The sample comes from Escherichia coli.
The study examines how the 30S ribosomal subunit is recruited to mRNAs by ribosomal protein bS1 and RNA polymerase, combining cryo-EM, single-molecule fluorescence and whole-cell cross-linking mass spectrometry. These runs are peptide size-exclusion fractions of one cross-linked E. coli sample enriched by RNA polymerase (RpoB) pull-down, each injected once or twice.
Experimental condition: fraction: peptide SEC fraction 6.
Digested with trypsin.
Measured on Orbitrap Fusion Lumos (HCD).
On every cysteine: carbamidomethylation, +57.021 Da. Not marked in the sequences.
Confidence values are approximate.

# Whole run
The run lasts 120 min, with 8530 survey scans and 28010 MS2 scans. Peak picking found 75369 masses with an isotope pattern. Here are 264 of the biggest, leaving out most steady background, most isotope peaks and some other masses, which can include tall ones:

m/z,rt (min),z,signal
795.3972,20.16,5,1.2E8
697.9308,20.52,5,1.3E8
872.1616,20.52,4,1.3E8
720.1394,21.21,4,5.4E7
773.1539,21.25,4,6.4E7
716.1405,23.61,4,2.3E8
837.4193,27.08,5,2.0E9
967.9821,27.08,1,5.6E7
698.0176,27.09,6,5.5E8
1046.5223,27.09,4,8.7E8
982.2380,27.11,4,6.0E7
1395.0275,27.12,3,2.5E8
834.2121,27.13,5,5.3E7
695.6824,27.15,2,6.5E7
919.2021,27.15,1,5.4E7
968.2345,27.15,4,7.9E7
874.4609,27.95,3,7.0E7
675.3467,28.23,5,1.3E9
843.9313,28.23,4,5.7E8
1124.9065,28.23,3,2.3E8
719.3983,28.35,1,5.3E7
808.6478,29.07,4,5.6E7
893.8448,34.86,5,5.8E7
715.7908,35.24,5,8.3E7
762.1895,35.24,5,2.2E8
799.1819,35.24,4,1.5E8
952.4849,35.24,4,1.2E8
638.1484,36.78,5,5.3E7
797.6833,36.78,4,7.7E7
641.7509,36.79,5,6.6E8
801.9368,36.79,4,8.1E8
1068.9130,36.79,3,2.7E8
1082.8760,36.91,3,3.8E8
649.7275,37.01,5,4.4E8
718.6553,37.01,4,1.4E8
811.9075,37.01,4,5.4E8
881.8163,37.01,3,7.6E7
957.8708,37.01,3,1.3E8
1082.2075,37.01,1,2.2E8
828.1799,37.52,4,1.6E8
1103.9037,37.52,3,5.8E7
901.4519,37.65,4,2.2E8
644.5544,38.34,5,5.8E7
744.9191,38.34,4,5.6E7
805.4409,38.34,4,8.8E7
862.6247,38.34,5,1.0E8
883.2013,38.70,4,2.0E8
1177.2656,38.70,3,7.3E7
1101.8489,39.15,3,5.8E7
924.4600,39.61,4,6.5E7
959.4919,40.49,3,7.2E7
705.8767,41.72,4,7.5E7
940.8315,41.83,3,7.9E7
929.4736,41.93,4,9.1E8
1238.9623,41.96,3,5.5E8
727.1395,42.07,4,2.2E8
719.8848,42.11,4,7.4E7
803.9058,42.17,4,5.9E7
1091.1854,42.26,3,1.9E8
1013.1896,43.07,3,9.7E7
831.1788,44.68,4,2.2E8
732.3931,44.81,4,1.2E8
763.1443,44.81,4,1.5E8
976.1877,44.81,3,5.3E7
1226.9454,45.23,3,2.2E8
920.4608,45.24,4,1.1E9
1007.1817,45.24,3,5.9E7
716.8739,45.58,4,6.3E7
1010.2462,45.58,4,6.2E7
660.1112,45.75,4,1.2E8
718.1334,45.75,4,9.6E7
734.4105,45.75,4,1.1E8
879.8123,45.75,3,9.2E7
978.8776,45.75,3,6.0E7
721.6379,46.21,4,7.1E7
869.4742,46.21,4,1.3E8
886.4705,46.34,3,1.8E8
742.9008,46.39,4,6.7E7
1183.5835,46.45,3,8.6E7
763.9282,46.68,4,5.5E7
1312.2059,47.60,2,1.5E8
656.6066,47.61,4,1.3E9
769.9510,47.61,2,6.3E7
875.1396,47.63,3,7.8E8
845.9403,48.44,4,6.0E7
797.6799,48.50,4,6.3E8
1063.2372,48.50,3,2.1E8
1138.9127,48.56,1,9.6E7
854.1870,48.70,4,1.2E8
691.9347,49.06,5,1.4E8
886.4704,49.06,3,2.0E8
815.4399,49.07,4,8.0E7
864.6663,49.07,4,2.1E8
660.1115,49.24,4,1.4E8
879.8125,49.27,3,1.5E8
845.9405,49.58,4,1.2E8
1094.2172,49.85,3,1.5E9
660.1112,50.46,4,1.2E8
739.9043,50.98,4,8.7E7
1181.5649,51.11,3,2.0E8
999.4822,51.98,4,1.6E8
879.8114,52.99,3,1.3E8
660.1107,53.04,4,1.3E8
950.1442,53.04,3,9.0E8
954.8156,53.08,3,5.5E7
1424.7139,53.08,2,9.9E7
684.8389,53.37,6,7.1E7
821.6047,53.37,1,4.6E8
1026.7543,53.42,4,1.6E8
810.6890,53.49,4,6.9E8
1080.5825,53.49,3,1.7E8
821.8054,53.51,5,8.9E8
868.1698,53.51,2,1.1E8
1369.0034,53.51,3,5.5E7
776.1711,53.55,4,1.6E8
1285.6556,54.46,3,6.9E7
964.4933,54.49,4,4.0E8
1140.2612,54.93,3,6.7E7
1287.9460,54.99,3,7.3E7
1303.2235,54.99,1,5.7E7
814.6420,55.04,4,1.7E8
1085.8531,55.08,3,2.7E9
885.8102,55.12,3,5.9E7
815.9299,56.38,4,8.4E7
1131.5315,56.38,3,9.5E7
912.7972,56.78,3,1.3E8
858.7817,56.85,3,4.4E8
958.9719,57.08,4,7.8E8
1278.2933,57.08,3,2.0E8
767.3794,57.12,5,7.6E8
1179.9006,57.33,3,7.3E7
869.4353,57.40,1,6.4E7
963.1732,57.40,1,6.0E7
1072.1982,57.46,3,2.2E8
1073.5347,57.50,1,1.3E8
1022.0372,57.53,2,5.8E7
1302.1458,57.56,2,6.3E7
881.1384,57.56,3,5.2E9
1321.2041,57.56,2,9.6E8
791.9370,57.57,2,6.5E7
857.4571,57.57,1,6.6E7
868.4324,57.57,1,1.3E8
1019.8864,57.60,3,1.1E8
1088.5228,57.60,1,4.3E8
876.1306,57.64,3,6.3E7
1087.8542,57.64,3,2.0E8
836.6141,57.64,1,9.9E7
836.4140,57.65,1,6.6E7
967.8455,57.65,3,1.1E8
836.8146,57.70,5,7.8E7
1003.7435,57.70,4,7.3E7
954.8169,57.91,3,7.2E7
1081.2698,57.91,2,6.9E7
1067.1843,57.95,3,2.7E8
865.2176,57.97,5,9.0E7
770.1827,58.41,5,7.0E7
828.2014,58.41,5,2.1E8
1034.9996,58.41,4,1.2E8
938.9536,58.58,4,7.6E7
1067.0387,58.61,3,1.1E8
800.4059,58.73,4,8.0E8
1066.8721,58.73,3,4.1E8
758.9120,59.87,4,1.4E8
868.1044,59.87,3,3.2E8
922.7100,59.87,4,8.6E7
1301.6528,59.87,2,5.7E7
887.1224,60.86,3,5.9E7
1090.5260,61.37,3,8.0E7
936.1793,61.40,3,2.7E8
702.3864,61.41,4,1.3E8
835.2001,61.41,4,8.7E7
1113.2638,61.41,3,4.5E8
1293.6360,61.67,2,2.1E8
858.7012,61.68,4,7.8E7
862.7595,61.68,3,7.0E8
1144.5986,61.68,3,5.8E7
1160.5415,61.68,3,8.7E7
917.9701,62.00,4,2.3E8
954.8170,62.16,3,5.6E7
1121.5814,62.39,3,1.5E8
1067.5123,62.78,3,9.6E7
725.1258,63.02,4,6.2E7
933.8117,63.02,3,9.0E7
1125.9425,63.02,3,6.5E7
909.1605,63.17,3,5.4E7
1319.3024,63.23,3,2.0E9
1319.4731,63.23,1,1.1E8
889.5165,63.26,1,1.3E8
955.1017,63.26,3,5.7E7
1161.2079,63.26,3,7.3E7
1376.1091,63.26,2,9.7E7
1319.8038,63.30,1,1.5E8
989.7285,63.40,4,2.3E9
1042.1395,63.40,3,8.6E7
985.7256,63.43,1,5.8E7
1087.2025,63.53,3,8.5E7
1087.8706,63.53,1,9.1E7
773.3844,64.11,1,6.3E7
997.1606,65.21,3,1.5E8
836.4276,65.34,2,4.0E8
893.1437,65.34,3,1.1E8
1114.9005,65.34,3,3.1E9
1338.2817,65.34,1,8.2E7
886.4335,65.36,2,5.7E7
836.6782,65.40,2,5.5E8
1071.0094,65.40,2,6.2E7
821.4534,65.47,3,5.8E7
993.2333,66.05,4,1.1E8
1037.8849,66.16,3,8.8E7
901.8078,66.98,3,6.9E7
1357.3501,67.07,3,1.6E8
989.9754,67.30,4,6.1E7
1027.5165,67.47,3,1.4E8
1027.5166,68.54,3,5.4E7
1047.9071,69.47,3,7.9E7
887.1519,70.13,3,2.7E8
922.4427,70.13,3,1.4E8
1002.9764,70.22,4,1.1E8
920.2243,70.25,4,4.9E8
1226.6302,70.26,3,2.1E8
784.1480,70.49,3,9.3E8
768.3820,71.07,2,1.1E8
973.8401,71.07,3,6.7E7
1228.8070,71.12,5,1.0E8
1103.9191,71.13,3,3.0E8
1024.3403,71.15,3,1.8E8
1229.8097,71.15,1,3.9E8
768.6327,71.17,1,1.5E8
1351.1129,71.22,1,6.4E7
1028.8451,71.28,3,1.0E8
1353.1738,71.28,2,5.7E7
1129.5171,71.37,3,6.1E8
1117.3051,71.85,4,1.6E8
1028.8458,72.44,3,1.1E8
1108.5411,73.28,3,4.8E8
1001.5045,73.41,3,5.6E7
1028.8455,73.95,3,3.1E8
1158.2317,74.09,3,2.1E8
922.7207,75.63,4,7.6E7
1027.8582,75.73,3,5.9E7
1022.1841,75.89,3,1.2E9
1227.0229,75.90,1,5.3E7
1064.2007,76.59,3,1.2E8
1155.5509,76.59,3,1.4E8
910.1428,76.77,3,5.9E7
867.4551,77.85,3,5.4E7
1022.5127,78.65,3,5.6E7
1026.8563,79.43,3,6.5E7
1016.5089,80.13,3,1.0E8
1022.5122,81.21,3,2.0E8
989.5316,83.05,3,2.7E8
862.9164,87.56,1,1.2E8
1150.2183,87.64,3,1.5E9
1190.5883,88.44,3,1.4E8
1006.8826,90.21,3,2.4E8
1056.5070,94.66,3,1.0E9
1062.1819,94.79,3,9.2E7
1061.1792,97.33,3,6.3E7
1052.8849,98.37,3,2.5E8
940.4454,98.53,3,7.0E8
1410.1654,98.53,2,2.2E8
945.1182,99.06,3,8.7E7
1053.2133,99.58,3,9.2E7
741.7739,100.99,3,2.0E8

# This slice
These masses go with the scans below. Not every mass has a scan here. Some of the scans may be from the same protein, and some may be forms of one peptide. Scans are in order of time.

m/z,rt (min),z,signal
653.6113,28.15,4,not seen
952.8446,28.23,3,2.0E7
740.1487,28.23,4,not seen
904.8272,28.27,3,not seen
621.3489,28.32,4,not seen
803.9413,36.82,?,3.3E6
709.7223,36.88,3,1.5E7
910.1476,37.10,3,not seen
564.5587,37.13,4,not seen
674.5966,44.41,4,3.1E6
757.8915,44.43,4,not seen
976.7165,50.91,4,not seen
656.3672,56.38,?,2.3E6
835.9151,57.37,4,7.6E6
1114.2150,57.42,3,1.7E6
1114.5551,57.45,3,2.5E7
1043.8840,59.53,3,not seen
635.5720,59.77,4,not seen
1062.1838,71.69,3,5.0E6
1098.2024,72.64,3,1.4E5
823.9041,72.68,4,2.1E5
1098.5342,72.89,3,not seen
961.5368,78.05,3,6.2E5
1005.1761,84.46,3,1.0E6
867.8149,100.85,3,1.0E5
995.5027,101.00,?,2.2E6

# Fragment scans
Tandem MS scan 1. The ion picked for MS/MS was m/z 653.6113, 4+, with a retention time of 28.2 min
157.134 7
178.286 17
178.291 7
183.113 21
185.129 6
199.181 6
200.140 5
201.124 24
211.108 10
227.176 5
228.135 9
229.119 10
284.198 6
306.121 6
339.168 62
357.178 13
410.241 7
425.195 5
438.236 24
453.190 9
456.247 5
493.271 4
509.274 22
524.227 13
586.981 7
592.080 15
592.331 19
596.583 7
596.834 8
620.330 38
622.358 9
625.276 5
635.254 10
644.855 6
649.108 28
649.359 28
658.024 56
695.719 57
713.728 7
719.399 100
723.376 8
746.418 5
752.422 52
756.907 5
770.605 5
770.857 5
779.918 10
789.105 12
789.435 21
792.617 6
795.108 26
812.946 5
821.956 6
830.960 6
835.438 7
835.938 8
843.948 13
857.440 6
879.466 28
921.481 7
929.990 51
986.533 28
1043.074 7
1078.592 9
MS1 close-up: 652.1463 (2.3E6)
Proposed peptide: EVQVALLTAQINHLQGHFAEHKK
Confidence: 0.90
Protein: Small ribosomal subunit protein uS15 (rpsO, Q8X9M2)
Fragment ions:
  157.134 internal-AL-28
  185.129 internal-AL
  199.181 internal-LL-28
  200.140 internal-VQ-28
  201.124 a2
  211.108 b2-18
  227.176 internal-LL
  228.135 internal-VQ
  229.119 b2
  284.198 internal-VAL
  339.168 b3-18
  357.178 b3
  438.236 b4-18
  456.247 b4
  509.274 b5-18
  596.583 y21^4
  596.834 y21^4+i
  620.330 y16^3
  622.358 b6-18
  649.108 parent-18^4
  649.359 parent-17^4
  658.024 y17^3
  695.719 y18^3
  719.399 y19^3
  723.376 y12^2
  752.422 y20^3
  779.918 y13^2
  795.108 y21^3
  835.438 y14-17^2
  835.938 y14-17^2+i
  843.948 y14^2
  879.466 y15^2
  921.481 y16-17^2
  929.990 y16^2
  986.533 y17^2
  1043.074 y18^2
  1078.592 y19^2

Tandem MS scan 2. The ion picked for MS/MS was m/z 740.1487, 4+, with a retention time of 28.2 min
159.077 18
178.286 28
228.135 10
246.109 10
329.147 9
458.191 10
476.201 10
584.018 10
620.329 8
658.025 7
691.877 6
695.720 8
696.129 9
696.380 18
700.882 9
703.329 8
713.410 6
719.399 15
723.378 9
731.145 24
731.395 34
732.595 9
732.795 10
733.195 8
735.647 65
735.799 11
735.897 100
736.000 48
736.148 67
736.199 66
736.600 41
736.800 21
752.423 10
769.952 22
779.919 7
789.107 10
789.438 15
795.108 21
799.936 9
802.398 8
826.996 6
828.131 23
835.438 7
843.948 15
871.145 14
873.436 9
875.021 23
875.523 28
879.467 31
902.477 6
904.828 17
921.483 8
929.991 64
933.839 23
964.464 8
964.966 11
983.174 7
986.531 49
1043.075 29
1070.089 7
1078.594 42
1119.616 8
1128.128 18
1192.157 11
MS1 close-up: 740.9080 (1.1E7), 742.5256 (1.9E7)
Against scan 1, this peptide measures about 346.15 Da heavier. The peaks in common include that scan's y16^3, y17^3, y18^2, y18^3, y19^2, y19^3, y20^3 and y21^3. Shifted by that mass: that scan's b3 to 703.329 (b7 here), b4 to 802.398 (b8 here).
Proposed peptide: TGSTEVQVALLTAQINHLQGHFAEHKK
Confidence: 0.99
Protein: Small ribosomal subunit protein uS15 (rpsO, Q8X9M2)
Fragment ions:
  159.077 b2
  228.135 internal-VQ
  246.109 b3
  329.147 b4-18
  458.191 b5-18
  476.201 b5
  620.329 y16^3
  658.025 y17^3
  695.720 y18^3
  703.329 b7
  719.399 y19^3
  723.378 y12^2
  735.647 parent-18^4
  735.897 parent-17^4
  736.148 parent-17^4+i
  752.423 y20^3
  779.919 y13^2
  795.108 y21^3
  802.398 b8
  828.131 y22^3
  835.438 y14-17^2
  843.948 y14^2
  871.145 y23^3
  873.436 b9
  879.467 y15^2
  904.828 y24^3
  921.483 y16-17^2
  929.991 y16^2
  933.839 y25^3
  986.531 parent^3
  1043.075 y18^2
  1070.089 y19-17^2
  1078.594 y19^2
  1119.616 y20-17^2
  1128.128 y20^2
  1192.157 y21^2

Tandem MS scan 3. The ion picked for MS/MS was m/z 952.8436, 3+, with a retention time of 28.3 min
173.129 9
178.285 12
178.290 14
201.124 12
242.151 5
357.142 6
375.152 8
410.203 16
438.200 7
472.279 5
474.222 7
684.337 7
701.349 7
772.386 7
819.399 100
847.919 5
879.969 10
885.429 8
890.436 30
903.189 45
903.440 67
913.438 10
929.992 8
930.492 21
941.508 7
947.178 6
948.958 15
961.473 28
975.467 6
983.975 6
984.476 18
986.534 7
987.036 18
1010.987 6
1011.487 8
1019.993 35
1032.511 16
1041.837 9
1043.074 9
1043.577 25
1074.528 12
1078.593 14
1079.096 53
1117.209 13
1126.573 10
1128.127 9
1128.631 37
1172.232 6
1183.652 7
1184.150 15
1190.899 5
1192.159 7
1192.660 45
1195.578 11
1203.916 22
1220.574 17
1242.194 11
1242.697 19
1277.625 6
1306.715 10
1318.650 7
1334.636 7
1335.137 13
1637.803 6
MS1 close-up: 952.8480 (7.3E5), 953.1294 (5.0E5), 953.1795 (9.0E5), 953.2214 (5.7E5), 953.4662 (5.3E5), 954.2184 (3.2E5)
Compared with scan 2, this peptide measures about 101.06 Da lighter. The peaks in common include that scan's y16^2, y18^2, y19^2, y20^2 and y21^2. Moved by the same mass: scan 2's b5 to 375.152 (b4 here), b8 to 701.349 (b7 here), b9 to 772.386 (b8 here).
Proposed peptide: GSTEVQVALLTAQINHLQGHFAEHKK
Confidence: 0.90
Protein: Small ribosomal subunit protein uS15 (rpsO, Q8X9M2)
Fragment ions:
  357.142 b4-18
  375.152 b4
  474.222 b5
  701.349 b7
  772.386 b8
  879.969 b17-17^2
  929.992 y16^2
  947.178 parent-17^3
  986.534 y17^2
  1043.074 y18^2
  1078.593 y19^2
  1128.127 y20^2
  1183.652 y21-17^2
  1184.150 y21-17^2+i
  1192.159 y21^2

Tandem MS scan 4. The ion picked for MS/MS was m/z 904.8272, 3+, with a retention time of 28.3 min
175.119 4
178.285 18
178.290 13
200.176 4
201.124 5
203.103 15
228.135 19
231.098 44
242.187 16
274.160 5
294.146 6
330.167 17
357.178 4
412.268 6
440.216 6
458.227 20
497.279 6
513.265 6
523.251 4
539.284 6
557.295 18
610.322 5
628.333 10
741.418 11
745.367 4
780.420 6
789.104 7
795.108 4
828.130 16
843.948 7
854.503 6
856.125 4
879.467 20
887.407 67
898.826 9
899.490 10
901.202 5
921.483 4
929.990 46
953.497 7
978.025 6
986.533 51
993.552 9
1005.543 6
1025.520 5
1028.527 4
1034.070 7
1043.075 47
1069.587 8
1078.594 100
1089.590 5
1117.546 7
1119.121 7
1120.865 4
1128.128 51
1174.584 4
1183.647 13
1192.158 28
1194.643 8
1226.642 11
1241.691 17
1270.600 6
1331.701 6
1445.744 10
Against scan 1, the neutral mass is about 101.04 Da heavier. Recurring here: scan 1's y14^2, y15^2, y16^2, y17^2, y18^2, y19^2 and y21^3. Shifted by that mass: that scan's b2 to 330.167 (b3 here), b3 to 458.227 (b4 here), b4 to 557.295 (b5 here).
Proposed peptide: TEVQVALLTAQINHLQGHFAEHKK
Confidence: 0.99
Protein: Small ribosomal subunit protein uS15 (rpsO, Q8X9M2)
Fragment ions:
  203.103 a2
  228.135 internal-VQ
  231.098 b2
  330.167 b3
  357.178 internal-EVQ
  412.268 y3
  440.216 b4-18
  458.227 b4
  539.284 b5-18
  557.295 b5
  610.322 b6-18
  628.333 b6
  741.418 b7
  795.108 y21^3
  828.130 y22^3
  843.948 y14^2
  854.503 b8
  879.467 y15^2
  898.826 parent-18^3
  921.483 y16-17^2
  929.990 y16^2
  953.497 y8
  978.025 y17-17^2
  986.533 y17^2
  1034.070 y18-18^2
  1043.075 y18^2
  1069.587 y19-18^2
  1078.594 y19^2
  1119.121 y20-18^2
  1128.128 y20^2
  1183.647 y21-17^2
  1192.158 y21^2
  1194.643 y10
  1241.691 y22^2
  1331.701 y11
  1445.744 y12

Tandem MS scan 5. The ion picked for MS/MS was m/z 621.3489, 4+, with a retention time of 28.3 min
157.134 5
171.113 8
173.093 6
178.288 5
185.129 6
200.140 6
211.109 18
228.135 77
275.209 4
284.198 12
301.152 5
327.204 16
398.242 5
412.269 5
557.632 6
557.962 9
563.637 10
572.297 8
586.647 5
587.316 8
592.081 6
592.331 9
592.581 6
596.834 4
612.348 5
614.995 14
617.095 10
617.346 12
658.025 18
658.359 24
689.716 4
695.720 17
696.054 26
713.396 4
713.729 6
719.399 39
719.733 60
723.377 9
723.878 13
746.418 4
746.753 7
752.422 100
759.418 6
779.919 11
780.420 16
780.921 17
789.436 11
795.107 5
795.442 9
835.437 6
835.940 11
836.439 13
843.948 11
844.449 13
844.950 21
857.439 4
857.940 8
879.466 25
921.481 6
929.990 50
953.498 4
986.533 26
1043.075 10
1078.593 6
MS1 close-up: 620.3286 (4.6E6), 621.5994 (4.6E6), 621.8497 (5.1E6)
Relative to scan 1, this peptide measures about 129.05 Da lighter. The peaks in common include that scan's y17^2, y17^3, y18^2, y18^3, y19^2, y19^3, y20^3 and y21^3. Shifted by that mass: that scan's b3 to 228.135 (b2 here), b4 to 327.204 (b3 here).
Proposed peptide: VQVALLTAQINHLQGHFAEHKK
Confidence: 0.99
Protein: Small ribosomal subunit protein uS15 (rpsO, Q8X9M2)
Fragment ions:
  157.134 internal-AL-28
  171.113 internal-VA
  173.093 internal-TA
  185.129 internal-AL
  200.140 a2
  211.109 b2-17
  228.135 b2
  275.209 y2
  284.198 internal-VAL
  301.152 internal-TAQ
  327.204 b3
  398.242 b4
  412.269 y3
  586.647 y15^3
  612.348 y5
  617.095 parent-17^4
  617.346 parent-17^4+i
  658.025 y17^3
  658.359 y17^3+i
  695.720 y18^3
  696.054 y18^3+i
  719.399 y19^3
  719.733 y19^3+i
  723.377 y12^2
  723.878 y12^2+i
  752.422 y20^3
  759.418 y6
  779.919 y13^2
  780.420 y13^2+i
  780.921 y13^2+2i
  795.107 y21^3
  795.442 y21^3+i
  835.437 y14-17^2
  835.940 y14-17^2+i
  836.439 y14-17^2+2i
  843.948 y14^2
  844.449 y14^2+i
  844.950 y14^2+2i
  879.466 y15^2
  921.481 y16-17^2
  929.990 y16^2
  953.498 y8
  986.533 y17^2
  1043.075 y18^2
  1078.593 y19^2

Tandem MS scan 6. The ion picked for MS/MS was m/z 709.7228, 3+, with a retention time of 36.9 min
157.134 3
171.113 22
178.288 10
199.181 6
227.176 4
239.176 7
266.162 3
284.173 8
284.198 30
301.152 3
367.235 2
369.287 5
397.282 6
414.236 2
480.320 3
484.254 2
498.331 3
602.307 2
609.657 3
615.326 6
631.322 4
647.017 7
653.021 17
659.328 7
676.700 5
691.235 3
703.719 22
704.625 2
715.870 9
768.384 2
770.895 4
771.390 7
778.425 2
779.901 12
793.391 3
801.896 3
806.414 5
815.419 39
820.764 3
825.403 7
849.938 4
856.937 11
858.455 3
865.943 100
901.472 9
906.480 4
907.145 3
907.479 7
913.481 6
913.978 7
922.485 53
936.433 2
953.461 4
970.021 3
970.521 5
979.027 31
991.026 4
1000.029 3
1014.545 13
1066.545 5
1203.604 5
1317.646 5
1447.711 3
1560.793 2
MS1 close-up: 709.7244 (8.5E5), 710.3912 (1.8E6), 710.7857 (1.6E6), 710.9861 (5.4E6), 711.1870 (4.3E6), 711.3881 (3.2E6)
Proposed peptide: VALLTAQINHLQGHFAEHK
Confidence: 0.99
Protein: Small ribosomal subunit protein uS15 (rpsO, Q8X9M2)
Fragment ions:
  171.113 b2
  199.181 internal-LL-28
  227.176 internal-LL
  266.162 y2-18
  284.173 y2
  284.198 b3
  301.152 internal-TAQ
  369.287 a4
  397.282 b4
  414.236 internal-LTAQ
  480.320 b5-18
  484.254 y4
  498.331 b5
  602.307 y10^2
  615.326 y16^3
  631.322 y5
  653.021 y17^3
  659.328 y11^2
  676.700 y18^3
  703.719 parent-18^3
  715.870 y12^2
  768.384 y6
  770.895 y13-18^2
  771.390 y13-17^2
  779.901 y13^2
  806.414 y14-18^2
  815.419 y14^2
  825.403 y7
  856.937 y15-18^2
  865.943 y15^2
  913.978 b17-17^2
  936.433 y8-17
  953.461 y8
  970.021 y17-18^2
  970.521 y17-17^2
  979.027 y17^2
  991.026 b18^2
  1014.545 y18^2
  1066.545 y9
  1203.604 y10
  1317.646 y11

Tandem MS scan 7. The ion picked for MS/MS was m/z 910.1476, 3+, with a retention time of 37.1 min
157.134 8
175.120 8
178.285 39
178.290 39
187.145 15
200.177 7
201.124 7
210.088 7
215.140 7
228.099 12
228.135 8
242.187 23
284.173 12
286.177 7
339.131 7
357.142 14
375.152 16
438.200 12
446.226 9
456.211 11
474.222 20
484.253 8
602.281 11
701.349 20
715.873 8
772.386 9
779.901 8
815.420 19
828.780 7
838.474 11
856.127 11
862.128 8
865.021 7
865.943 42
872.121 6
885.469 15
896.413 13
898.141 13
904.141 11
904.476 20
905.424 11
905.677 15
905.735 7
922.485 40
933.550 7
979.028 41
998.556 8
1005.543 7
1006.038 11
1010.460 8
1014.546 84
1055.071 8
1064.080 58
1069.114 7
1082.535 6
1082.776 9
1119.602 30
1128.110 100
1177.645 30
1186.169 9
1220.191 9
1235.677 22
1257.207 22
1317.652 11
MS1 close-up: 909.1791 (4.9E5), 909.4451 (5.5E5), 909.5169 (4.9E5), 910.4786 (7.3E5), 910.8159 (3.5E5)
Relative to scan 3, the neutral mass is about 128.09 Da lighter. The peaks in common include that scan's b4, b5, b7 and b8. Moved by the same mass, divided by the ion's charge: scan 3's y16^2 to 865.943 (y15^2 here), y17^2 to 922.485 (y16^2 here), y18^2 to 979.028 (y17^2 here), y19^2 to 1014.546 (y18^2 here), y20^2 to 1064.080 (y19^2 here).
Proposed peptide: GSTEVQVALLTAQINHLQGHFAEHK
Confidence: 0.99
Protein: Small ribosomal subunit protein uS15 (rpsO, Q8X9M2)
Fragment ions:
  187.145 internal-LT-28
  215.140 internal-LT
  228.099 b3-18
  228.135 internal-VQ
  284.173 y2
  286.177 internal-LTA
  357.142 b4-18
  375.152 b4
  446.226 a5
  456.211 b5-18
  474.222 b5
  484.253 y4
  602.281 b6
  701.349 b7
  715.873 y12^2
  772.386 b8
  779.901 y13^2
  815.420 y14^2
  862.128 y23^3
  865.943 y15^2
  885.469 b9
  904.141 parent-18^3
  904.476 parent-17^3
  922.485 y16^2
  979.028 y17^2
  998.556 b10
  1005.543 y18-18^2
  1006.038 y18-17^2
  1014.546 y18^2
  1055.071 y19-18^2
  1064.080 y19^2
  1119.602 y20-17^2
  1128.110 y20^2
  1177.645 y21^2
  1317.652 y11

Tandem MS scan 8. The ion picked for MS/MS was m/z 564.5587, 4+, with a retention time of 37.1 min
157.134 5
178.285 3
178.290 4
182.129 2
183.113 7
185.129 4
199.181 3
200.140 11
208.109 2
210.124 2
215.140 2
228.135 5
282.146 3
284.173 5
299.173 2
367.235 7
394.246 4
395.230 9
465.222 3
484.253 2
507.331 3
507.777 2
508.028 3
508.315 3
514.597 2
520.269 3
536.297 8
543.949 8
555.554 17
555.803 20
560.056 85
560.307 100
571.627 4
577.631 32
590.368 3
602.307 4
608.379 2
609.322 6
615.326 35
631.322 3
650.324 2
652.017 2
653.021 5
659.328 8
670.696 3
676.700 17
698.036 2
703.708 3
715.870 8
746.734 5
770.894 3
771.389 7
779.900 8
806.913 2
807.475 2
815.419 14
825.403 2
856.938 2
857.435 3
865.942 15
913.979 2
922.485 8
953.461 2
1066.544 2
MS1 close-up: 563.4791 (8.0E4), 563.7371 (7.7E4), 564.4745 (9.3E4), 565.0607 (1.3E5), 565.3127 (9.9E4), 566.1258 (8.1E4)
Relative to scan 6, the neutral mass is about 128.06 Da heavier. The peaks in common include scan 6's y11^2, y12^2, y13^2, y14^2, y15^2, y16^3, y17^3 and y18^3. Moved by the same mass: that scan's b2 to 299.173 (b3 here).
Proposed peptide: QVALLTAQINHLQGHFAEHK
Confidence: 0.99
Protein: Small ribosomal subunit protein uS15 (rpsO, Q8X9M2)
Fragment ions:
  157.134 internal-AL-28
  185.129 internal-AL
  200.140 a2
  210.124 b2-18
  215.140 internal-LT
  228.135 b2
  282.146 b3-17
  284.173 y2
  299.173 b3
  394.246 b4-18
  395.230 b4-17
  484.253 y4
  507.331 b5-18
  507.777 y18^4
  508.028 y18^4+i
  508.315 b5-17
  520.269 y13^3
  543.949 y14^3
  560.056 parent-18^4
  560.307 parent-17^4
  577.631 y15^3
  602.307 y10^2
  608.379 b6-18
  615.326 y16^3
  631.322 y5
  650.324 y11-18^2
  653.021 y17^3
  659.328 y11^2
  676.700 y18^3
  703.708 b19^3
  715.870 y12^2
  770.894 y13-18^2
  771.389 y13-17^2
  779.900 y13^2
  806.913 y14-17^2
  807.475 b8-18
  815.419 y14^2
  825.403 y7
  856.938 y15-18^2
  857.435 y15-17^2
  865.942 y15^2
  913.979 y16-17^2
  922.485 y16^2
  953.461 y8
  1066.544 y9

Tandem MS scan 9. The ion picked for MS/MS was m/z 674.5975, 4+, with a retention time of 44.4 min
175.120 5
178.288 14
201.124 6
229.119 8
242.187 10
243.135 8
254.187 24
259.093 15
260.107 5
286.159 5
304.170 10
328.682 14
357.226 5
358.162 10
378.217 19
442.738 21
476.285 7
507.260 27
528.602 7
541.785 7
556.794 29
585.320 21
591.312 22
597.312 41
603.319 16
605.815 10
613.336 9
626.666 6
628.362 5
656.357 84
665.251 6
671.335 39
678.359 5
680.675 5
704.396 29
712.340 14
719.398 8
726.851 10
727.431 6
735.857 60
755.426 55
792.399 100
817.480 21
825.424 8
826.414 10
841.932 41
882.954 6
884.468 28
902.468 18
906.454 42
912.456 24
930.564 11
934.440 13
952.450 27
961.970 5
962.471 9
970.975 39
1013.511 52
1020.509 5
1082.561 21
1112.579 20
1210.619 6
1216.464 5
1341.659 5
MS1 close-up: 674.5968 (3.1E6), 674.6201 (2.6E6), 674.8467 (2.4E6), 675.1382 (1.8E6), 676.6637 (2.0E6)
Proposed peptide: RISPMAVEEVIEMQGLSLDPTSHR
Confidence: 0.99
Protein: Phosphate regulon transcriptional regulatory protein PhoB (phoB, P0AFJ6)
Fragment ions:
  175.120 y1
  201.124 internal-IS
  229.119 internal-VE
  243.135 internal-IE
  259.093 internal-EE
  260.107 internal-MQ
  328.682 b6^2
  357.226 b3
  358.162 internal-VEE
  378.217 b7^2
  442.738 b8^2
  507.260 b9^2
  528.602 y14^3
  541.785 y10^2
  556.794 b10^2
  585.320 b5
  597.312 y5
  605.815 y11^2
  613.336 b11^2
  628.362 a6
  656.357 b6
  671.335 y12^2
  680.675 y18^3
  712.340 y6
  726.851 y13-18^2
  727.431 a7
  735.857 y13^2
  755.426 b7
  792.399 y14^2
  825.424 y7
  841.932 y15^2
  884.468 b8
  906.454 y16^2
  912.456 y8
  961.970 y17-18^2
  962.471 y17-17^2
  970.975 y17^2
  1013.511 b9
  1020.509 y18^2
  1082.561 y10
  1112.579 b10
  1210.619 y11
  1341.659 y12

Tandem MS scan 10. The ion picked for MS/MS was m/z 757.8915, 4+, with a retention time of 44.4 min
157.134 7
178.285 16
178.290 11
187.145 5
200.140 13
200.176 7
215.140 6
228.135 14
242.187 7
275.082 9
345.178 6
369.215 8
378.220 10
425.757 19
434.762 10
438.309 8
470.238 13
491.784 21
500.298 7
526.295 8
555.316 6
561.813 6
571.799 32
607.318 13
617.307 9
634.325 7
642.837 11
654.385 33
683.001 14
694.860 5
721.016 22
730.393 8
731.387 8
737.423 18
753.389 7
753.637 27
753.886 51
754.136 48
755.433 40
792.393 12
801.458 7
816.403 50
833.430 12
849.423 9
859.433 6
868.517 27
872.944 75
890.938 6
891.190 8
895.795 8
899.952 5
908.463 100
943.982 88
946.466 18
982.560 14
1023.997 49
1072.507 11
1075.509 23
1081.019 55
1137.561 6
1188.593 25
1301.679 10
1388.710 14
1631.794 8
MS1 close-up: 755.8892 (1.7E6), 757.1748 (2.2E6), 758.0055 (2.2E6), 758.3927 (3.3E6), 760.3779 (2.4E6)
Proposed peptide: SEKPLVTLNCAALNESLLESELFGHEK
Confidence: 0.99
Protein: Transcriptional regulatory protein ZraR (zraR, Q8X613)
Fragment ions:
  187.145 internal-TL-28
  200.140 internal-LN-28
  215.140 internal-TL
  228.135 internal-LN
  275.082 internal-NC
  345.178 b3
  369.215 b7-18^2
  378.220 b7^2
  425.757 b8-18^2
  434.762 b8^2
  438.309 internal-KPLV
  470.238 y4
  491.784 b9^2
  555.316 b5
  571.799 b10^2
  607.318 b11^2
  617.307 y5
  634.325 b12-17^2
  642.837 b12^2
  654.385 b6
  683.001 y18^3
  694.860 y12^2
  721.016 y19^3
  730.393 y6
  737.423 b7-18
  753.389 parent-18^4
  753.637 parent-17^4
  753.886 parent-17^4+i
  754.136 parent-17^4+2i
  755.433 b7
  792.393 y21^3
  816.403 y14^2
  859.433 y7
  868.517 b8
  872.944 y15^2
  899.952 y16-17^2
  908.463 y16^2
  943.982 y17^2
  946.466 y8
  982.560 b9
  1023.997 y18^2
  1072.507 y19-17^2
  1075.509 y9
  1081.019 y19^2
  1137.561 y20^2
  1188.593 y10
  1301.679 y11
  1388.710 y12
  1631.794 y14

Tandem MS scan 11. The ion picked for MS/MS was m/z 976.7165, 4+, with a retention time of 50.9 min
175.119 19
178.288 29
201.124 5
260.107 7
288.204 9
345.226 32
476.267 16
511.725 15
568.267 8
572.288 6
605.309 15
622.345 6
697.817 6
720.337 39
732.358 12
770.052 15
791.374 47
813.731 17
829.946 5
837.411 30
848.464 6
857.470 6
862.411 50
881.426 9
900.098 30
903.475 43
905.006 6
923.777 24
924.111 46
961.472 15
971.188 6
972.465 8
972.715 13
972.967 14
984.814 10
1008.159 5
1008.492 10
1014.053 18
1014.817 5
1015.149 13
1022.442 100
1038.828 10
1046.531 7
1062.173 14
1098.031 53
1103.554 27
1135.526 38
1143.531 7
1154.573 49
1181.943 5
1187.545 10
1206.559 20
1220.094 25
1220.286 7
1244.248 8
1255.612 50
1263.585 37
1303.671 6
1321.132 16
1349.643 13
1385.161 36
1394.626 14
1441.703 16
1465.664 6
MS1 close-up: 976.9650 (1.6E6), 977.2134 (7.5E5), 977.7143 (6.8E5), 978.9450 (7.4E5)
Proposed peptide: AMQQILSQPHRPTAVFCGGDIMAMGALCAADEMGLR
Confidence: 0.99
Protein: HTH-type transcriptional repressor PurR (purR, P0ACP8)
Fragment ions:
  175.119 y1
  201.124 internal-LS
  260.107 internal-MQ
  288.204 y2
  345.226 y3
  476.267 y4
  511.725 y9^2
  568.267 y10^2
  572.288 b5
  605.309 y5
  697.817 y13^2
  720.337 y6
  732.358 b20^3
  770.052 b21^3
  791.374 y7
  813.731 b22^3
  829.946 b15^2
  837.411 b23^3
  862.411 y8
  900.098 b25^3
  903.475 b16^2
  923.777 b26^3
  924.111 b26^3+i
  961.472 b27^3
  972.465 parent-17^4
  972.715 parent-17^4+i
  972.967 parent-17^4+2i
  1014.817 b28^3
  1015.149 b28^3+i
  1022.442 y9
  1062.173 b30^3
  1098.031 b20^2
  1135.526 y10
  1143.531 b32^3
  1154.573 b21^2
  1206.559 y11
  1220.094 b22^2
  1255.612 b23^2
  1263.585 y12
  1321.132 b24^2
  1349.643 b25^2
  1385.161 b26^2
  1394.626 y13
  1441.703 b27^2
  1465.664 y14

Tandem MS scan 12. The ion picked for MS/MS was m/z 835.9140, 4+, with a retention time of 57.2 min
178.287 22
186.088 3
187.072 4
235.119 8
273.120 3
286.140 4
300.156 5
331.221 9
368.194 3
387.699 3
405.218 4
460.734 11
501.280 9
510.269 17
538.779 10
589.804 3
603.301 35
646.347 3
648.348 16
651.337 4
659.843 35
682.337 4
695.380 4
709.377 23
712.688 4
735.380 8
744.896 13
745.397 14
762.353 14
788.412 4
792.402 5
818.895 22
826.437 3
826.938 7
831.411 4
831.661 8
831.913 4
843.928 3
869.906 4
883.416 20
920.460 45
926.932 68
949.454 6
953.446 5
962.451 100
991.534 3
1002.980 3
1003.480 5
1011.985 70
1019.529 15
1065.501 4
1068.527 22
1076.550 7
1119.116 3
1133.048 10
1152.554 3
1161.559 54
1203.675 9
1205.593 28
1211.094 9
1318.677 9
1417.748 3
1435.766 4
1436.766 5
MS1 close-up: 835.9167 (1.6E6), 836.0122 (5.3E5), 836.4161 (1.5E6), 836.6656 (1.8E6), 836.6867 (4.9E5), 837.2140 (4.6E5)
Proposed peptide: RGTSVFSGQVGELVASELCTVVDDGTMVDRR
Confidence: 0.99
Protein: Metalloprotease TldD (tldD, P0AGG8)
Fragment ions:
  186.088 internal-GQ
  187.072 internal-GE
  273.120 internal-SGQ
  286.140 internal-VGE
  300.156 internal-GEL
  331.221 y2
  368.194 b7^2
  387.699 b8-18^2
  460.734 b9^2
  501.280 b5
  510.269 b10^2
  538.779 b11^2
  603.301 b12^2
  648.348 b6
  659.843 b13^2
  682.337 y12^2
  709.377 b14^2
  712.688 y19^3
  735.380 b7
  744.896 b15^2
  745.397 b15^2+i
  762.353 y13^2
  788.412 b16^2
  792.402 b8
  818.895 y14^2
  831.411 parent-18^4
  831.661 parent-17^4
  831.913 parent-17^4+i
  843.928 b17-18^2
  883.416 y15^2
  920.460 b9
  926.932 y16^2
  949.454 y8
  953.446 y17-18^2
  962.451 y17^2
  991.534 a10
  1002.980 y18-18^2
  1003.480 y18-17^2
  1011.985 y18^2
  1019.529 b10
  1068.527 y19^2
  1076.550 b11
  1133.048 y20^2
  1152.554 y21-18^2
  1161.559 y21^2
  1205.593 b12
  1211.094 y22^2
  1318.677 b13
  1417.748 b14

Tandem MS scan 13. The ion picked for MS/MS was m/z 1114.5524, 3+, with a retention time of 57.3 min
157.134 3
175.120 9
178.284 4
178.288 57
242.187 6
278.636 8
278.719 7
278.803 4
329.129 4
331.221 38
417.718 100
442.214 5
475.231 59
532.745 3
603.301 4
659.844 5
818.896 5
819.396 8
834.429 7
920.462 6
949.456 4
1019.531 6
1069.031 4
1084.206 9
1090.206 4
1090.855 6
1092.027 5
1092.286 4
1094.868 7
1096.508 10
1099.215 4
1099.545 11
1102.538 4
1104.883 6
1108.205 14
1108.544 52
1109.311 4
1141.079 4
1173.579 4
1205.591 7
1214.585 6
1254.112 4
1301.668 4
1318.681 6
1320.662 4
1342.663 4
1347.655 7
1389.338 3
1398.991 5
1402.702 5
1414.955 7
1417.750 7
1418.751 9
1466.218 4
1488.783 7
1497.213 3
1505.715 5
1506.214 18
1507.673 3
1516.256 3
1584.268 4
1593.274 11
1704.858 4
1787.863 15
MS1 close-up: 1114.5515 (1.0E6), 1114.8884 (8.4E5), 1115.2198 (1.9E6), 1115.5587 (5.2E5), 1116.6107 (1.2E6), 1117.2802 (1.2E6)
Proposed peptide: RGTSVFSGQVGELVASELCTVVDDGTMVDRR selected as M+1
Confidence: 0.90
Protein: Metalloprotease TldD (tldD, P0AGG8)
Fragment ions:
  175.120 y1
  331.221 y2
  417.718 y7^2
  475.231 y8^2
  532.745 y9^2
  603.301 b12^2
  659.844 b13^2
  818.896 y14^2
  819.396 y14^2+i
  834.429 y7
  920.462 b9
  949.456 y8
  1019.531 b10
  1108.205 parent-18^3
  1108.544 parent-17^3
  1205.591 b12
  1254.112 b24^2
  1318.681 b13
  1417.750 b14
  1418.751 b14+i
  1488.783 b15
  1497.213 b29-17^2
  1505.715 b29^2
  1506.214 b29^2+i
  1584.268 y30-17^2
  1704.858 b17

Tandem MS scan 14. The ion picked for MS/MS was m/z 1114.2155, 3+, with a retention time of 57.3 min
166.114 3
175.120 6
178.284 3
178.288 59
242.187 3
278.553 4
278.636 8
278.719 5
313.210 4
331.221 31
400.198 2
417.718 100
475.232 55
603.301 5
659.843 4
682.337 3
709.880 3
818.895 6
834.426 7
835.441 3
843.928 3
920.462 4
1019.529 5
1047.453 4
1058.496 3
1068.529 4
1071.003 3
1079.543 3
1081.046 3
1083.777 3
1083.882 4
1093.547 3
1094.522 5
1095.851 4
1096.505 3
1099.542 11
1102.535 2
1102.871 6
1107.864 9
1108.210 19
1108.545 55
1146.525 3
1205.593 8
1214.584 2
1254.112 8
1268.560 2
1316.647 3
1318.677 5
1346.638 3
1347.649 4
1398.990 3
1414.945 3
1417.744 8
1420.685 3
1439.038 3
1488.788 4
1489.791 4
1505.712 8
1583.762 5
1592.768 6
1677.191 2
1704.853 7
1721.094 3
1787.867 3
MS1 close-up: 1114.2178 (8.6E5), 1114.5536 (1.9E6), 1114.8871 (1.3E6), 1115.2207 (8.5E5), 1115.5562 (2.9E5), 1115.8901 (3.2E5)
Same neutral mass as scan 12, at another charge and at about the same time. Shared peaks include that scan's b12^2, b13, b13^2, b14, y2, y12^2, y14^2 and y19^2.
Proposed peptide: RGTSVFSGQVGELVASELCTVVDDGTMVDRR
Confidence: 0.90
Protein: Metalloprotease TldD (tldD, P0AGG8)
Fragment ions:
  166.114 y2^2
  175.120 y1
  313.210 y2-18
  331.221 y2
  417.718 y7^2
  475.232 y8^2
  603.301 b12^2
  659.843 b13^2
  682.337 y12^2
  818.895 y14^2
  834.426 y7
  843.928 b17-18^2
  920.462 b9
  1019.529 b10
  1047.453 y9-17
  1068.529 y19^2
  1081.046 b21-17^2
  1108.210 parent-18^3
  1108.545 parent-17^3
  1146.525 y10-17
  1205.593 b12
  1254.112 b24^2
  1318.677 b13
  1346.638 y12-17
  1347.649 y12-17+i
  1417.744 b14
  1420.685 y26^2
  1488.788 b15
  1489.791 b15+i
  1505.712 b29^2
  1583.762 b30^2
  1592.768 y30^2
  1704.853 b17

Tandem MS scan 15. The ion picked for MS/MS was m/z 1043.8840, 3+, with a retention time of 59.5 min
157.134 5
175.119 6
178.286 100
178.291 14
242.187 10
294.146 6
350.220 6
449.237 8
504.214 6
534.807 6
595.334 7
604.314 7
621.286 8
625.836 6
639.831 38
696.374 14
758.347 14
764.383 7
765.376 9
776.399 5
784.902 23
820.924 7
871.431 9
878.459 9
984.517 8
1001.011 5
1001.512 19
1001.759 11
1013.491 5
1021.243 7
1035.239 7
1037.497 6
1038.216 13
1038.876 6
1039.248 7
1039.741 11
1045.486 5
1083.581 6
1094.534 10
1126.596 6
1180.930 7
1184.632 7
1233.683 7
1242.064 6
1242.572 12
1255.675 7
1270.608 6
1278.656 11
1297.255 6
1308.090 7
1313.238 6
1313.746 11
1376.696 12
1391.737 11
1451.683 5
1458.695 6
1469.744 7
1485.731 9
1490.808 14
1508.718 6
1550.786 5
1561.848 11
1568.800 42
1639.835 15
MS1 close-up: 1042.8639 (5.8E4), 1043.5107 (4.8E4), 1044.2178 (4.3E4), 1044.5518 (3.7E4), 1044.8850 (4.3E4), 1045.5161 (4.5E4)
Proposed peptide: SPAMQHLLSEIALVAPSEATVLIHGDSGTGK
Confidence: 0.99
Protein: Transcriptional regulatory protein ZraR (zraR, Q8X613)
Fragment ions:
  449.237 y5
  604.314 b11^2
  621.286 y7
  639.831 b12^2
  696.374 b13^2
  758.347 y8
  765.376 b7
  784.902 y16^2
  871.431 y9
  878.459 b8
  984.517 y10
  1038.216 parent-17^3
  1083.581 y11
  1094.534 b10
  1126.596 y23^2
  1184.632 y12
  1255.675 y13
  1278.656 b12
  1391.737 b13
  1490.808 b14
  1550.786 y16-18
  1561.848 b15
  1568.800 y16
  1639.835 y17

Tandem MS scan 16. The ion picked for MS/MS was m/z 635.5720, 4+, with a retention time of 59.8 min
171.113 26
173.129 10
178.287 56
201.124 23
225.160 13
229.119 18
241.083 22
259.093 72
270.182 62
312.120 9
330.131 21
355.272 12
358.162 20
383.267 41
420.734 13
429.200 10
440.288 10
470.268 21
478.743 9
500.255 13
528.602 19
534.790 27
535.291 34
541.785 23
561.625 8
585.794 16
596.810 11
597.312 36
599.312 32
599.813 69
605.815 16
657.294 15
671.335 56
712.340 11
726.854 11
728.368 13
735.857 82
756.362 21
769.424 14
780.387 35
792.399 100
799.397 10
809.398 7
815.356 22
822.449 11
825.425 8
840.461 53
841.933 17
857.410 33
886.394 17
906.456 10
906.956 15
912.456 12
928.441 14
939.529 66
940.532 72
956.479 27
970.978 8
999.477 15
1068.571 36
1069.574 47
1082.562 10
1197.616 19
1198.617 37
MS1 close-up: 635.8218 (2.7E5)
Against scan 9, the neutral mass is about 156.10 Da lighter. Shared peaks include that scan's y11^2, y12^2, y13^2, y14^2, y14^3, y15^2, y16^2 and y17^2. Moved by the same mass: that scan's b3 to 201.124 (b2 here), b6 to 500.255 (b5 here), b8 to 728.368 (b7 here), b9 to 857.410 (b8 here), b10 to 956.479 (b9 here).
Proposed peptide: ISPMAVEEVIEMQGLSLDPTSHR
Confidence: 0.99
Protein: Phosphate regulon transcriptional regulatory protein PhoB (phoB, P0AFJ6)
Fragment ions:
  171.113 internal-AV
  173.129 a2
  201.124 b2
  229.119 internal-VE
  241.083 internal-EE-18
  259.093 internal-EE
  270.182 a3
  358.162 internal-VEE
  429.200 internal-AVEE
  500.255 b5
  528.602 y14^3
  541.785 y10^2
  561.625 y15^3
  596.810 y11-18^2
  597.312 y5
  605.815 y11^2
  657.294 internal-PMAVEE
  671.335 y12^2
  712.340 y6
  726.854 y13-18^2
  728.368 b7
  735.857 y13^2
  780.387 y21^3
  792.399 y14^2
  809.398 y22^3
  825.425 y7
  841.933 y15^2
  857.410 b8
  906.456 y16^2
  906.956 y16^2+i
  912.456 y8
  956.479 b9
  970.978 y17^2
  1069.574 b10
  1082.562 y10
  1198.617 b11

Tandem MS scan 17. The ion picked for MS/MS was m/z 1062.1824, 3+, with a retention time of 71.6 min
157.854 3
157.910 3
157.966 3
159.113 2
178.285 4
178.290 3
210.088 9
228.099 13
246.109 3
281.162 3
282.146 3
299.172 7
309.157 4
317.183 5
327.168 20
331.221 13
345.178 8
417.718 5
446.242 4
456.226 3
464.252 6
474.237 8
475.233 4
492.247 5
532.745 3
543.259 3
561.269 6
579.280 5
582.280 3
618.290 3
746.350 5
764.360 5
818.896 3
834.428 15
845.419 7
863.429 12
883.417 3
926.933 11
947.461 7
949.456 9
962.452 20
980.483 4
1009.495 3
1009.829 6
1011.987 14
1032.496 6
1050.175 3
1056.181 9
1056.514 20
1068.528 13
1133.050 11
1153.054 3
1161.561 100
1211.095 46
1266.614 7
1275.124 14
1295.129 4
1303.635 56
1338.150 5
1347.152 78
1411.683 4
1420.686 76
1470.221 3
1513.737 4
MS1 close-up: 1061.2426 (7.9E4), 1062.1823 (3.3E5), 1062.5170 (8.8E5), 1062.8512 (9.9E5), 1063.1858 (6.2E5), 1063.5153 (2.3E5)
Compared with scan 14, this peptide measures about 156.10 Da lighter. The peaks in common include scan 14's y2, y7, y7^2, y8^2, y14^2, y19^2 and y26^2. Shifted by that mass: scan 14's b9 to 764.360 (b8 here), b10 to 863.429 (b9 here).
Proposed peptide: GTSVFSGQVGELVASELCTVVDDGTMVDRR
Confidence: 0.99
Protein: Metalloprotease TldD (tldD, P0AGG8)
Fragment ions:
  228.099 b3-18
  246.109 b3
  317.183 a4
  327.168 b4-18
  331.221 y2
  345.178 b4
  417.718 y7^2
  464.252 a5
  474.237 b5-18
  475.233 y8^2
  492.247 b5
  532.745 y9^2
  561.269 b6-18
  579.280 b6
  582.280 y10^2
  618.290 b7-18
  746.350 b8-18
  764.360 b8
  818.896 y14^2
  834.428 y7
  845.419 b9-18
  863.429 b9
  883.417 y15^2
  926.933 y16^2
  949.456 y8
  962.452 y17^2
  980.483 y27^3
  1009.495 y28^3
  1009.829 y28^3+i
  1011.987 y18^2
  1056.181 parent-18^3
  1056.514 parent-17^3
  1068.528 y19^2
  1133.050 y20^2
  1153.054 y21-17^2
  1161.561 y21^2
  1211.095 y22^2
  1266.614 y23-17^2
  1275.124 y23^2
  1295.129 y24-17^2
  1303.635 y24^2
  1338.150 y25-18^2
  1347.152 y25^2
  1411.683 y26-18^2
  1420.686 y26^2
  1470.221 y27^2
  1513.737 y28^2

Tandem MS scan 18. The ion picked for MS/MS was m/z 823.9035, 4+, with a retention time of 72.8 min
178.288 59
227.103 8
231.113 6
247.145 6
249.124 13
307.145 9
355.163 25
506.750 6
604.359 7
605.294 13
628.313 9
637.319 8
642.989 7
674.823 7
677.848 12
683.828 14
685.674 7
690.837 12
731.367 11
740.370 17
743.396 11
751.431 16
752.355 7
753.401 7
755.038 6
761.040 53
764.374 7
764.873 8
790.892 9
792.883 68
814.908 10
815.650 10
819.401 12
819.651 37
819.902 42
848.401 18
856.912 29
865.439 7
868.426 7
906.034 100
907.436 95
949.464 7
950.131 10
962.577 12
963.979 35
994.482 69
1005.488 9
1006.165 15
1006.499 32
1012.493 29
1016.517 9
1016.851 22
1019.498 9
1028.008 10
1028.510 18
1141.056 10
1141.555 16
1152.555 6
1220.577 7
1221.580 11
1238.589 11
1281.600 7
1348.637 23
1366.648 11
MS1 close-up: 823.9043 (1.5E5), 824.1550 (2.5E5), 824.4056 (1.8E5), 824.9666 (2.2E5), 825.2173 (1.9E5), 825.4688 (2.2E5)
Proposed peptide: EFGLWHLEPEQITQGFVEFHDYLGLCK
Confidence: 0.99
Protein: Small ribosomal subunit biogenesis GTPase RsgA (rsgA, P39286)
Fragment ions:
  227.103 internal-EP
  247.145 internal-FV
  249.124 a2
  307.145 y2
  355.163 internal-PEQ
  506.750 b8^2
  605.294 y15^3
  642.989 y16^3
  674.823 b11-18^2
  683.828 b11^2
  685.674 y17^3
  690.837 y11^2
  731.367 b12-18^2
  740.370 b12^2
  752.355 b6-18
  753.401 y6
  761.040 y19^3
  764.374 y12^2
  764.873 y12^2+i
  790.892 b13^2
  792.883 y13^2
  819.401 parent-18^4
  819.651 parent-17^4
  819.902 parent-17^4+i
  848.401 y14-17^2
  856.912 y14^2
  865.439 b7-18
  868.426 y7
  907.436 y15^2
  949.464 y23^3
  963.979 y16^2
  994.482 b8-18
  1005.488 y8
  1006.165 y25^3
  1006.499 b17^2
  1012.493 b8
  1019.498 y17-17^2
  1028.008 y17^2
  1028.510 y17^2+i
  1141.056 y19^2
  1141.555 y19^2+i
  1152.555 y9
  1220.577 b10-18
  1221.580 b10-18+i
  1238.589 b10
  1281.600 y10
  1348.637 b11-18
  1366.648 b11

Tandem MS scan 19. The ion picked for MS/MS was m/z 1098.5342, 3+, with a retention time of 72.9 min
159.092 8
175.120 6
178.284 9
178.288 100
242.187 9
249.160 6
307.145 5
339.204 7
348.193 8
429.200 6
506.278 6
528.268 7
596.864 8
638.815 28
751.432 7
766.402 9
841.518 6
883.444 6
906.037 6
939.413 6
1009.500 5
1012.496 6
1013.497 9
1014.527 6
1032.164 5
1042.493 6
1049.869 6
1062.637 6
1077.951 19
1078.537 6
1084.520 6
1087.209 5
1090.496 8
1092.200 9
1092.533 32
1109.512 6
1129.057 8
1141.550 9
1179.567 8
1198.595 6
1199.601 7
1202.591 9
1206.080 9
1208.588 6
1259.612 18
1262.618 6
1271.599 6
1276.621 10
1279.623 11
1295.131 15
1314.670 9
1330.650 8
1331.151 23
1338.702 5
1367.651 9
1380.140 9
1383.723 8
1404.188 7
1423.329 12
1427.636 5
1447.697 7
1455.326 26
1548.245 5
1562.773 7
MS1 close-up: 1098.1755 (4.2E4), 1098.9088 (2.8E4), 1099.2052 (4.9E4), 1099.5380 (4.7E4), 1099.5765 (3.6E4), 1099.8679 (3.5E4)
Proposed peptide: EFGLWHLEPEQITQ[Deamidated]GFVEFHDYLGLCK
Confidence: 0.20
Other candidates: EFGLWHLEPEQ[Deamidated]ITQGFVEFHDYLGLCK - 0.20; EFGLWHLEPEQITQGFVEFHDYLGLCK selected as M+1 - 0.20
Protein: Small ribosomal subunit biogenesis GTPase RsgA (rsgA, P39286), if the peptide is right
Fragment ions under the best match:
  159.092 W immonium
  307.145 y2
  883.444 b7
  1012.496 b8
  1084.520 y18-17^2
  1092.533 parent-18^3
  1141.550 y19^2
  1206.080 y20^2
  1262.618 y21^2
  1331.151 y22^2
  1562.773 b13-18

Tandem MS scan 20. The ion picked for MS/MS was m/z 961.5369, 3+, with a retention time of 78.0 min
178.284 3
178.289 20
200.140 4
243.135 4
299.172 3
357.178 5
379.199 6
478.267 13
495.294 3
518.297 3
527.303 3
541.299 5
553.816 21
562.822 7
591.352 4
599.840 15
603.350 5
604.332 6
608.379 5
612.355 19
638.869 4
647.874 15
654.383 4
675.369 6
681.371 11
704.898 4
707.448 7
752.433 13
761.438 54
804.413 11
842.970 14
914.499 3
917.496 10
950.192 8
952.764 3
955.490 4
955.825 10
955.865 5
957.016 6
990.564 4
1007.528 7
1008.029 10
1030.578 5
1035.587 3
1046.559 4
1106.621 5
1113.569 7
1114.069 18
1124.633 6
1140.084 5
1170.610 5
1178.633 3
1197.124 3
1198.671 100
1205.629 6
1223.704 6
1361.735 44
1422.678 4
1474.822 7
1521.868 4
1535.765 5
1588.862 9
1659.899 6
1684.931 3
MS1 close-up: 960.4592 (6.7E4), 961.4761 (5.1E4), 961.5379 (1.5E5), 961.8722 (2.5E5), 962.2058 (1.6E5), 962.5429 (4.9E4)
Proposed peptide: QPVAVIVTSGTAVANLYPALIEAGLTGEK
Confidence: 0.99
Protein: 2-succinyl-5-enolpyruvyl-6-hydroxy-3-cyclohexene-1-carboxylate synthase (menD, Q8XDX8)
Fragment ions:
  243.135 internal-IE
  299.172 internal-ANL
  379.199 b4-17
  478.267 b5-17
  495.294 b5
  591.352 b6-17
  599.840 y12^2
  604.332 y6
  608.379 b6
  675.369 y7
  681.371 y13^2
  707.448 b7
  804.413 y8
  917.496 y9
  955.865 parent-17^3
  1030.578 y10
  1035.587 b11-18
  1106.621 b12-18
  1124.633 b12
  1198.671 y12
  1223.704 b13
  1361.735 y13
  1474.822 y14
  1521.868 b16
  1588.862 y15
  1659.899 y16
  1684.931 b17

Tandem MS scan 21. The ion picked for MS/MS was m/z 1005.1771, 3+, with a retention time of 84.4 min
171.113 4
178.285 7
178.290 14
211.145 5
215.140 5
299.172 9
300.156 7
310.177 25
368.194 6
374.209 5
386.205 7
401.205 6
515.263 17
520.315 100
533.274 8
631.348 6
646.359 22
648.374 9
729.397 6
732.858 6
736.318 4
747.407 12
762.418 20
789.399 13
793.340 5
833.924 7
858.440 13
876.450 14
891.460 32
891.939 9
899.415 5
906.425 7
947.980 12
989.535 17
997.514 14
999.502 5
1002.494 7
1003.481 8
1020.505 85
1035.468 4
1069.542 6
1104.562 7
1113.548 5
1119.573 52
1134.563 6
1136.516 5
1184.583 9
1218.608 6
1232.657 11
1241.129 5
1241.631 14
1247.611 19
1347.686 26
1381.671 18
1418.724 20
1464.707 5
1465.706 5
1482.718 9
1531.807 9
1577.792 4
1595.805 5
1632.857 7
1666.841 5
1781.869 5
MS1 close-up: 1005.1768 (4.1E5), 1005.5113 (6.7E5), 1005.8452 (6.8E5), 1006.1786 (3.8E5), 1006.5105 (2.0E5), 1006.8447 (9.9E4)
Proposed peptide: AVQSFLTELDNYTLADLVEENQPLYK
Confidence: 0.99
Protein: HTH-type transcriptional repressor NsrR (nsrR, P0AF65)
Fragment ions:
  171.113 b2
  211.145 internal-PL
  215.140 internal-LT
  299.172 b3
  300.156 internal-LAD
  310.177 y2
  368.194 b4-18
  374.209 internal-PLY
  386.205 b4
  401.205 internal-TLAD
  515.263 b5-18
  520.315 y4
  533.274 b5
  631.348 y5-17
  646.359 b6
  648.374 y5
  729.397 b7-18
  747.407 b7
  762.418 y6
  858.440 b8-18
  876.450 b8
  891.460 y7
  989.535 b9
  999.502 parent-17^3
  1002.494 y8-18
  1003.481 y8-17
  1020.505 y8
  1069.542 y18^2
  1104.562 b10
  1119.573 y9
  1184.583 y20^2
  1218.608 b11
  1232.657 y10
  1241.129 y21^2
  1347.686 y11
  1381.671 b12
  1418.724 y12
  1464.707 b13-18
  1465.706 b13-18+i
  1482.718 b13
  1531.807 y13
  1577.792 b14-18
  1595.805 b14
  1632.857 y14
  1666.841 b15
  1781.869 b16

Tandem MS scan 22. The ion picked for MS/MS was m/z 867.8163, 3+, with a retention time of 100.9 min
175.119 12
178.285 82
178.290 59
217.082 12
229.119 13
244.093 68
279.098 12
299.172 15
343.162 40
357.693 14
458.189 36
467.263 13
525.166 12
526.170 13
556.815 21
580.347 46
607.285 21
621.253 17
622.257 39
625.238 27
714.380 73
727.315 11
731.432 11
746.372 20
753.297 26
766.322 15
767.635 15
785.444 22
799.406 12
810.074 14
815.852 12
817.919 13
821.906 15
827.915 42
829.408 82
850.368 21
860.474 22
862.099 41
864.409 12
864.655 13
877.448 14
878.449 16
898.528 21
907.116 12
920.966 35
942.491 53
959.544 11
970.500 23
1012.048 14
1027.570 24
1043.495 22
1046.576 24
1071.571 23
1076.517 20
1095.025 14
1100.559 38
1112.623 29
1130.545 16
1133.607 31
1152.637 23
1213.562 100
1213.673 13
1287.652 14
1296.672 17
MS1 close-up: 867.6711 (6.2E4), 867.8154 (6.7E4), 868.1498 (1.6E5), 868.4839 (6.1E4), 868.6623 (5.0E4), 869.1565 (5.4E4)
Proposed peptide: ALNPAIPVLIMTAYSSVETAVEALK
Confidence: 0.90
Protein: Transcriptional regulatory protein ZraR (zraR, Q8X613)
Fragment ions:
  299.172 b3
  467.263 b5
  580.347 b6
  731.432 y7
  860.474 y8
  959.544 y9
  1046.576 y10
  1133.607 y11
  1296.672 y12

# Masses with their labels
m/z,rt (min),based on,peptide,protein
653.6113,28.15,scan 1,EVQVALLTAQINHLQGHFAEHKK,rpsO
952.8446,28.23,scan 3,GSTEVQVALLTAQINHLQGHFAEHKK,rpsO
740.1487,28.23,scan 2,TGSTEVQVALLTAQINHLQGHFAEHKK,rpsO
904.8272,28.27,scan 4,TEVQVALLTAQINHLQGHFAEHKK,rpsO
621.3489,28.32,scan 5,VQVALLTAQINHLQGHFAEHKK,rpsO
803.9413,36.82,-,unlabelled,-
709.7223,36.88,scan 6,VALLTAQINHLQGHFAEHK,rpsO
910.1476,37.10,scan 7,GSTEVQVALLTAQINHLQGHFAEHK,rpsO
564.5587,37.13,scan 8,QVALLTAQINHLQGHFAEHK,rpsO
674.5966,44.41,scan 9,RISPMAVEEVIEMQGLSLDPTSHR,phoB
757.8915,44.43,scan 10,SEKPLVTLNCAALNESLLESELFGHEK,zraR
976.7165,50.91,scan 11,AMQQILSQPHRPTAVFCGGDIMAMGALCAADEMGLR,purR
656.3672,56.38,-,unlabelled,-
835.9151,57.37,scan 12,RGTSVFSGQVGELVASELCTVVDDGTMVDRR,tldD
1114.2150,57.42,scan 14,RGTSVFSGQVGELVASELCTVVDDGTMVDRR,tldD
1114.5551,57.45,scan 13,RGTSVFSGQVGELVASELCTVVDDGTMVDRR selected as M+1,tldD
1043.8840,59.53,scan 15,SPAMQHLLSEIALVAPSEATVLIHGDSGTGK,zraR
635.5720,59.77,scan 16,ISPMAVEEVIEMQGLSLDPTSHR,phoB
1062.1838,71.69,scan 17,GTSVFSGQVGELVASELCTVVDDGTMVDRR,tldD
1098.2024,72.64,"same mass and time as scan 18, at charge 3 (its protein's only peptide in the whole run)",EFGLWHLEPEQITQGFVEFHDYLGLCK,rsgA (rests on one peptide)
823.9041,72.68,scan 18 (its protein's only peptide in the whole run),EFGLWHLEPEQITQGFVEFHDYLGLCK,rsgA (rests on one peptide)
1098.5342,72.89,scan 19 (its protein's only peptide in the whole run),EFGLWHLEPEQITQ[Deamidated]GFVEFHDYLGLCK (only a guess),"rsgA, if the peptide is right (rests on one peptide)"
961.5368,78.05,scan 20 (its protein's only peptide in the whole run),QPVAVIVTSGTAVANLYPALIEAGLTGEK,menD (rests on one peptide)
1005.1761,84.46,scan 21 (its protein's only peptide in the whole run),AVQSFLTELDNYTLADLVEENQPLYK,nsrR (rests on one peptide)
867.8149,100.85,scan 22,ALNPAIPVLIMTAYSSVETAVEALK,zraR
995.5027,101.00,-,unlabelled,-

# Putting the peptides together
- Scans 1, 2, 3, 4, 5, 6, 7 and 8: 8 peptides of Small ribosomal subunit protein uS15 (rpsO, Q8X9M2). These scans cover residues 22-48 of its 89 residues.
- Scans 9 and 16: 2 peptides of Phosphate regulon transcriptional regulatory protein PhoB (phoB, P0AFJ6). These scans cover residues 122-145 of its 229 residues.
- Scans 10, 15 and 22: 3 peptides of Transcriptional regulatory protein ZraR (zraR, Q8X613). These scans cover residues 73-97, 145-175 and 189-215 of its 441 residues.
- Scans 12, 13, 14 and 17: 2 peptides of Metalloprotease TldD (tldD, P0AGG8). These scans cover residues 276-306 of its 481 residues.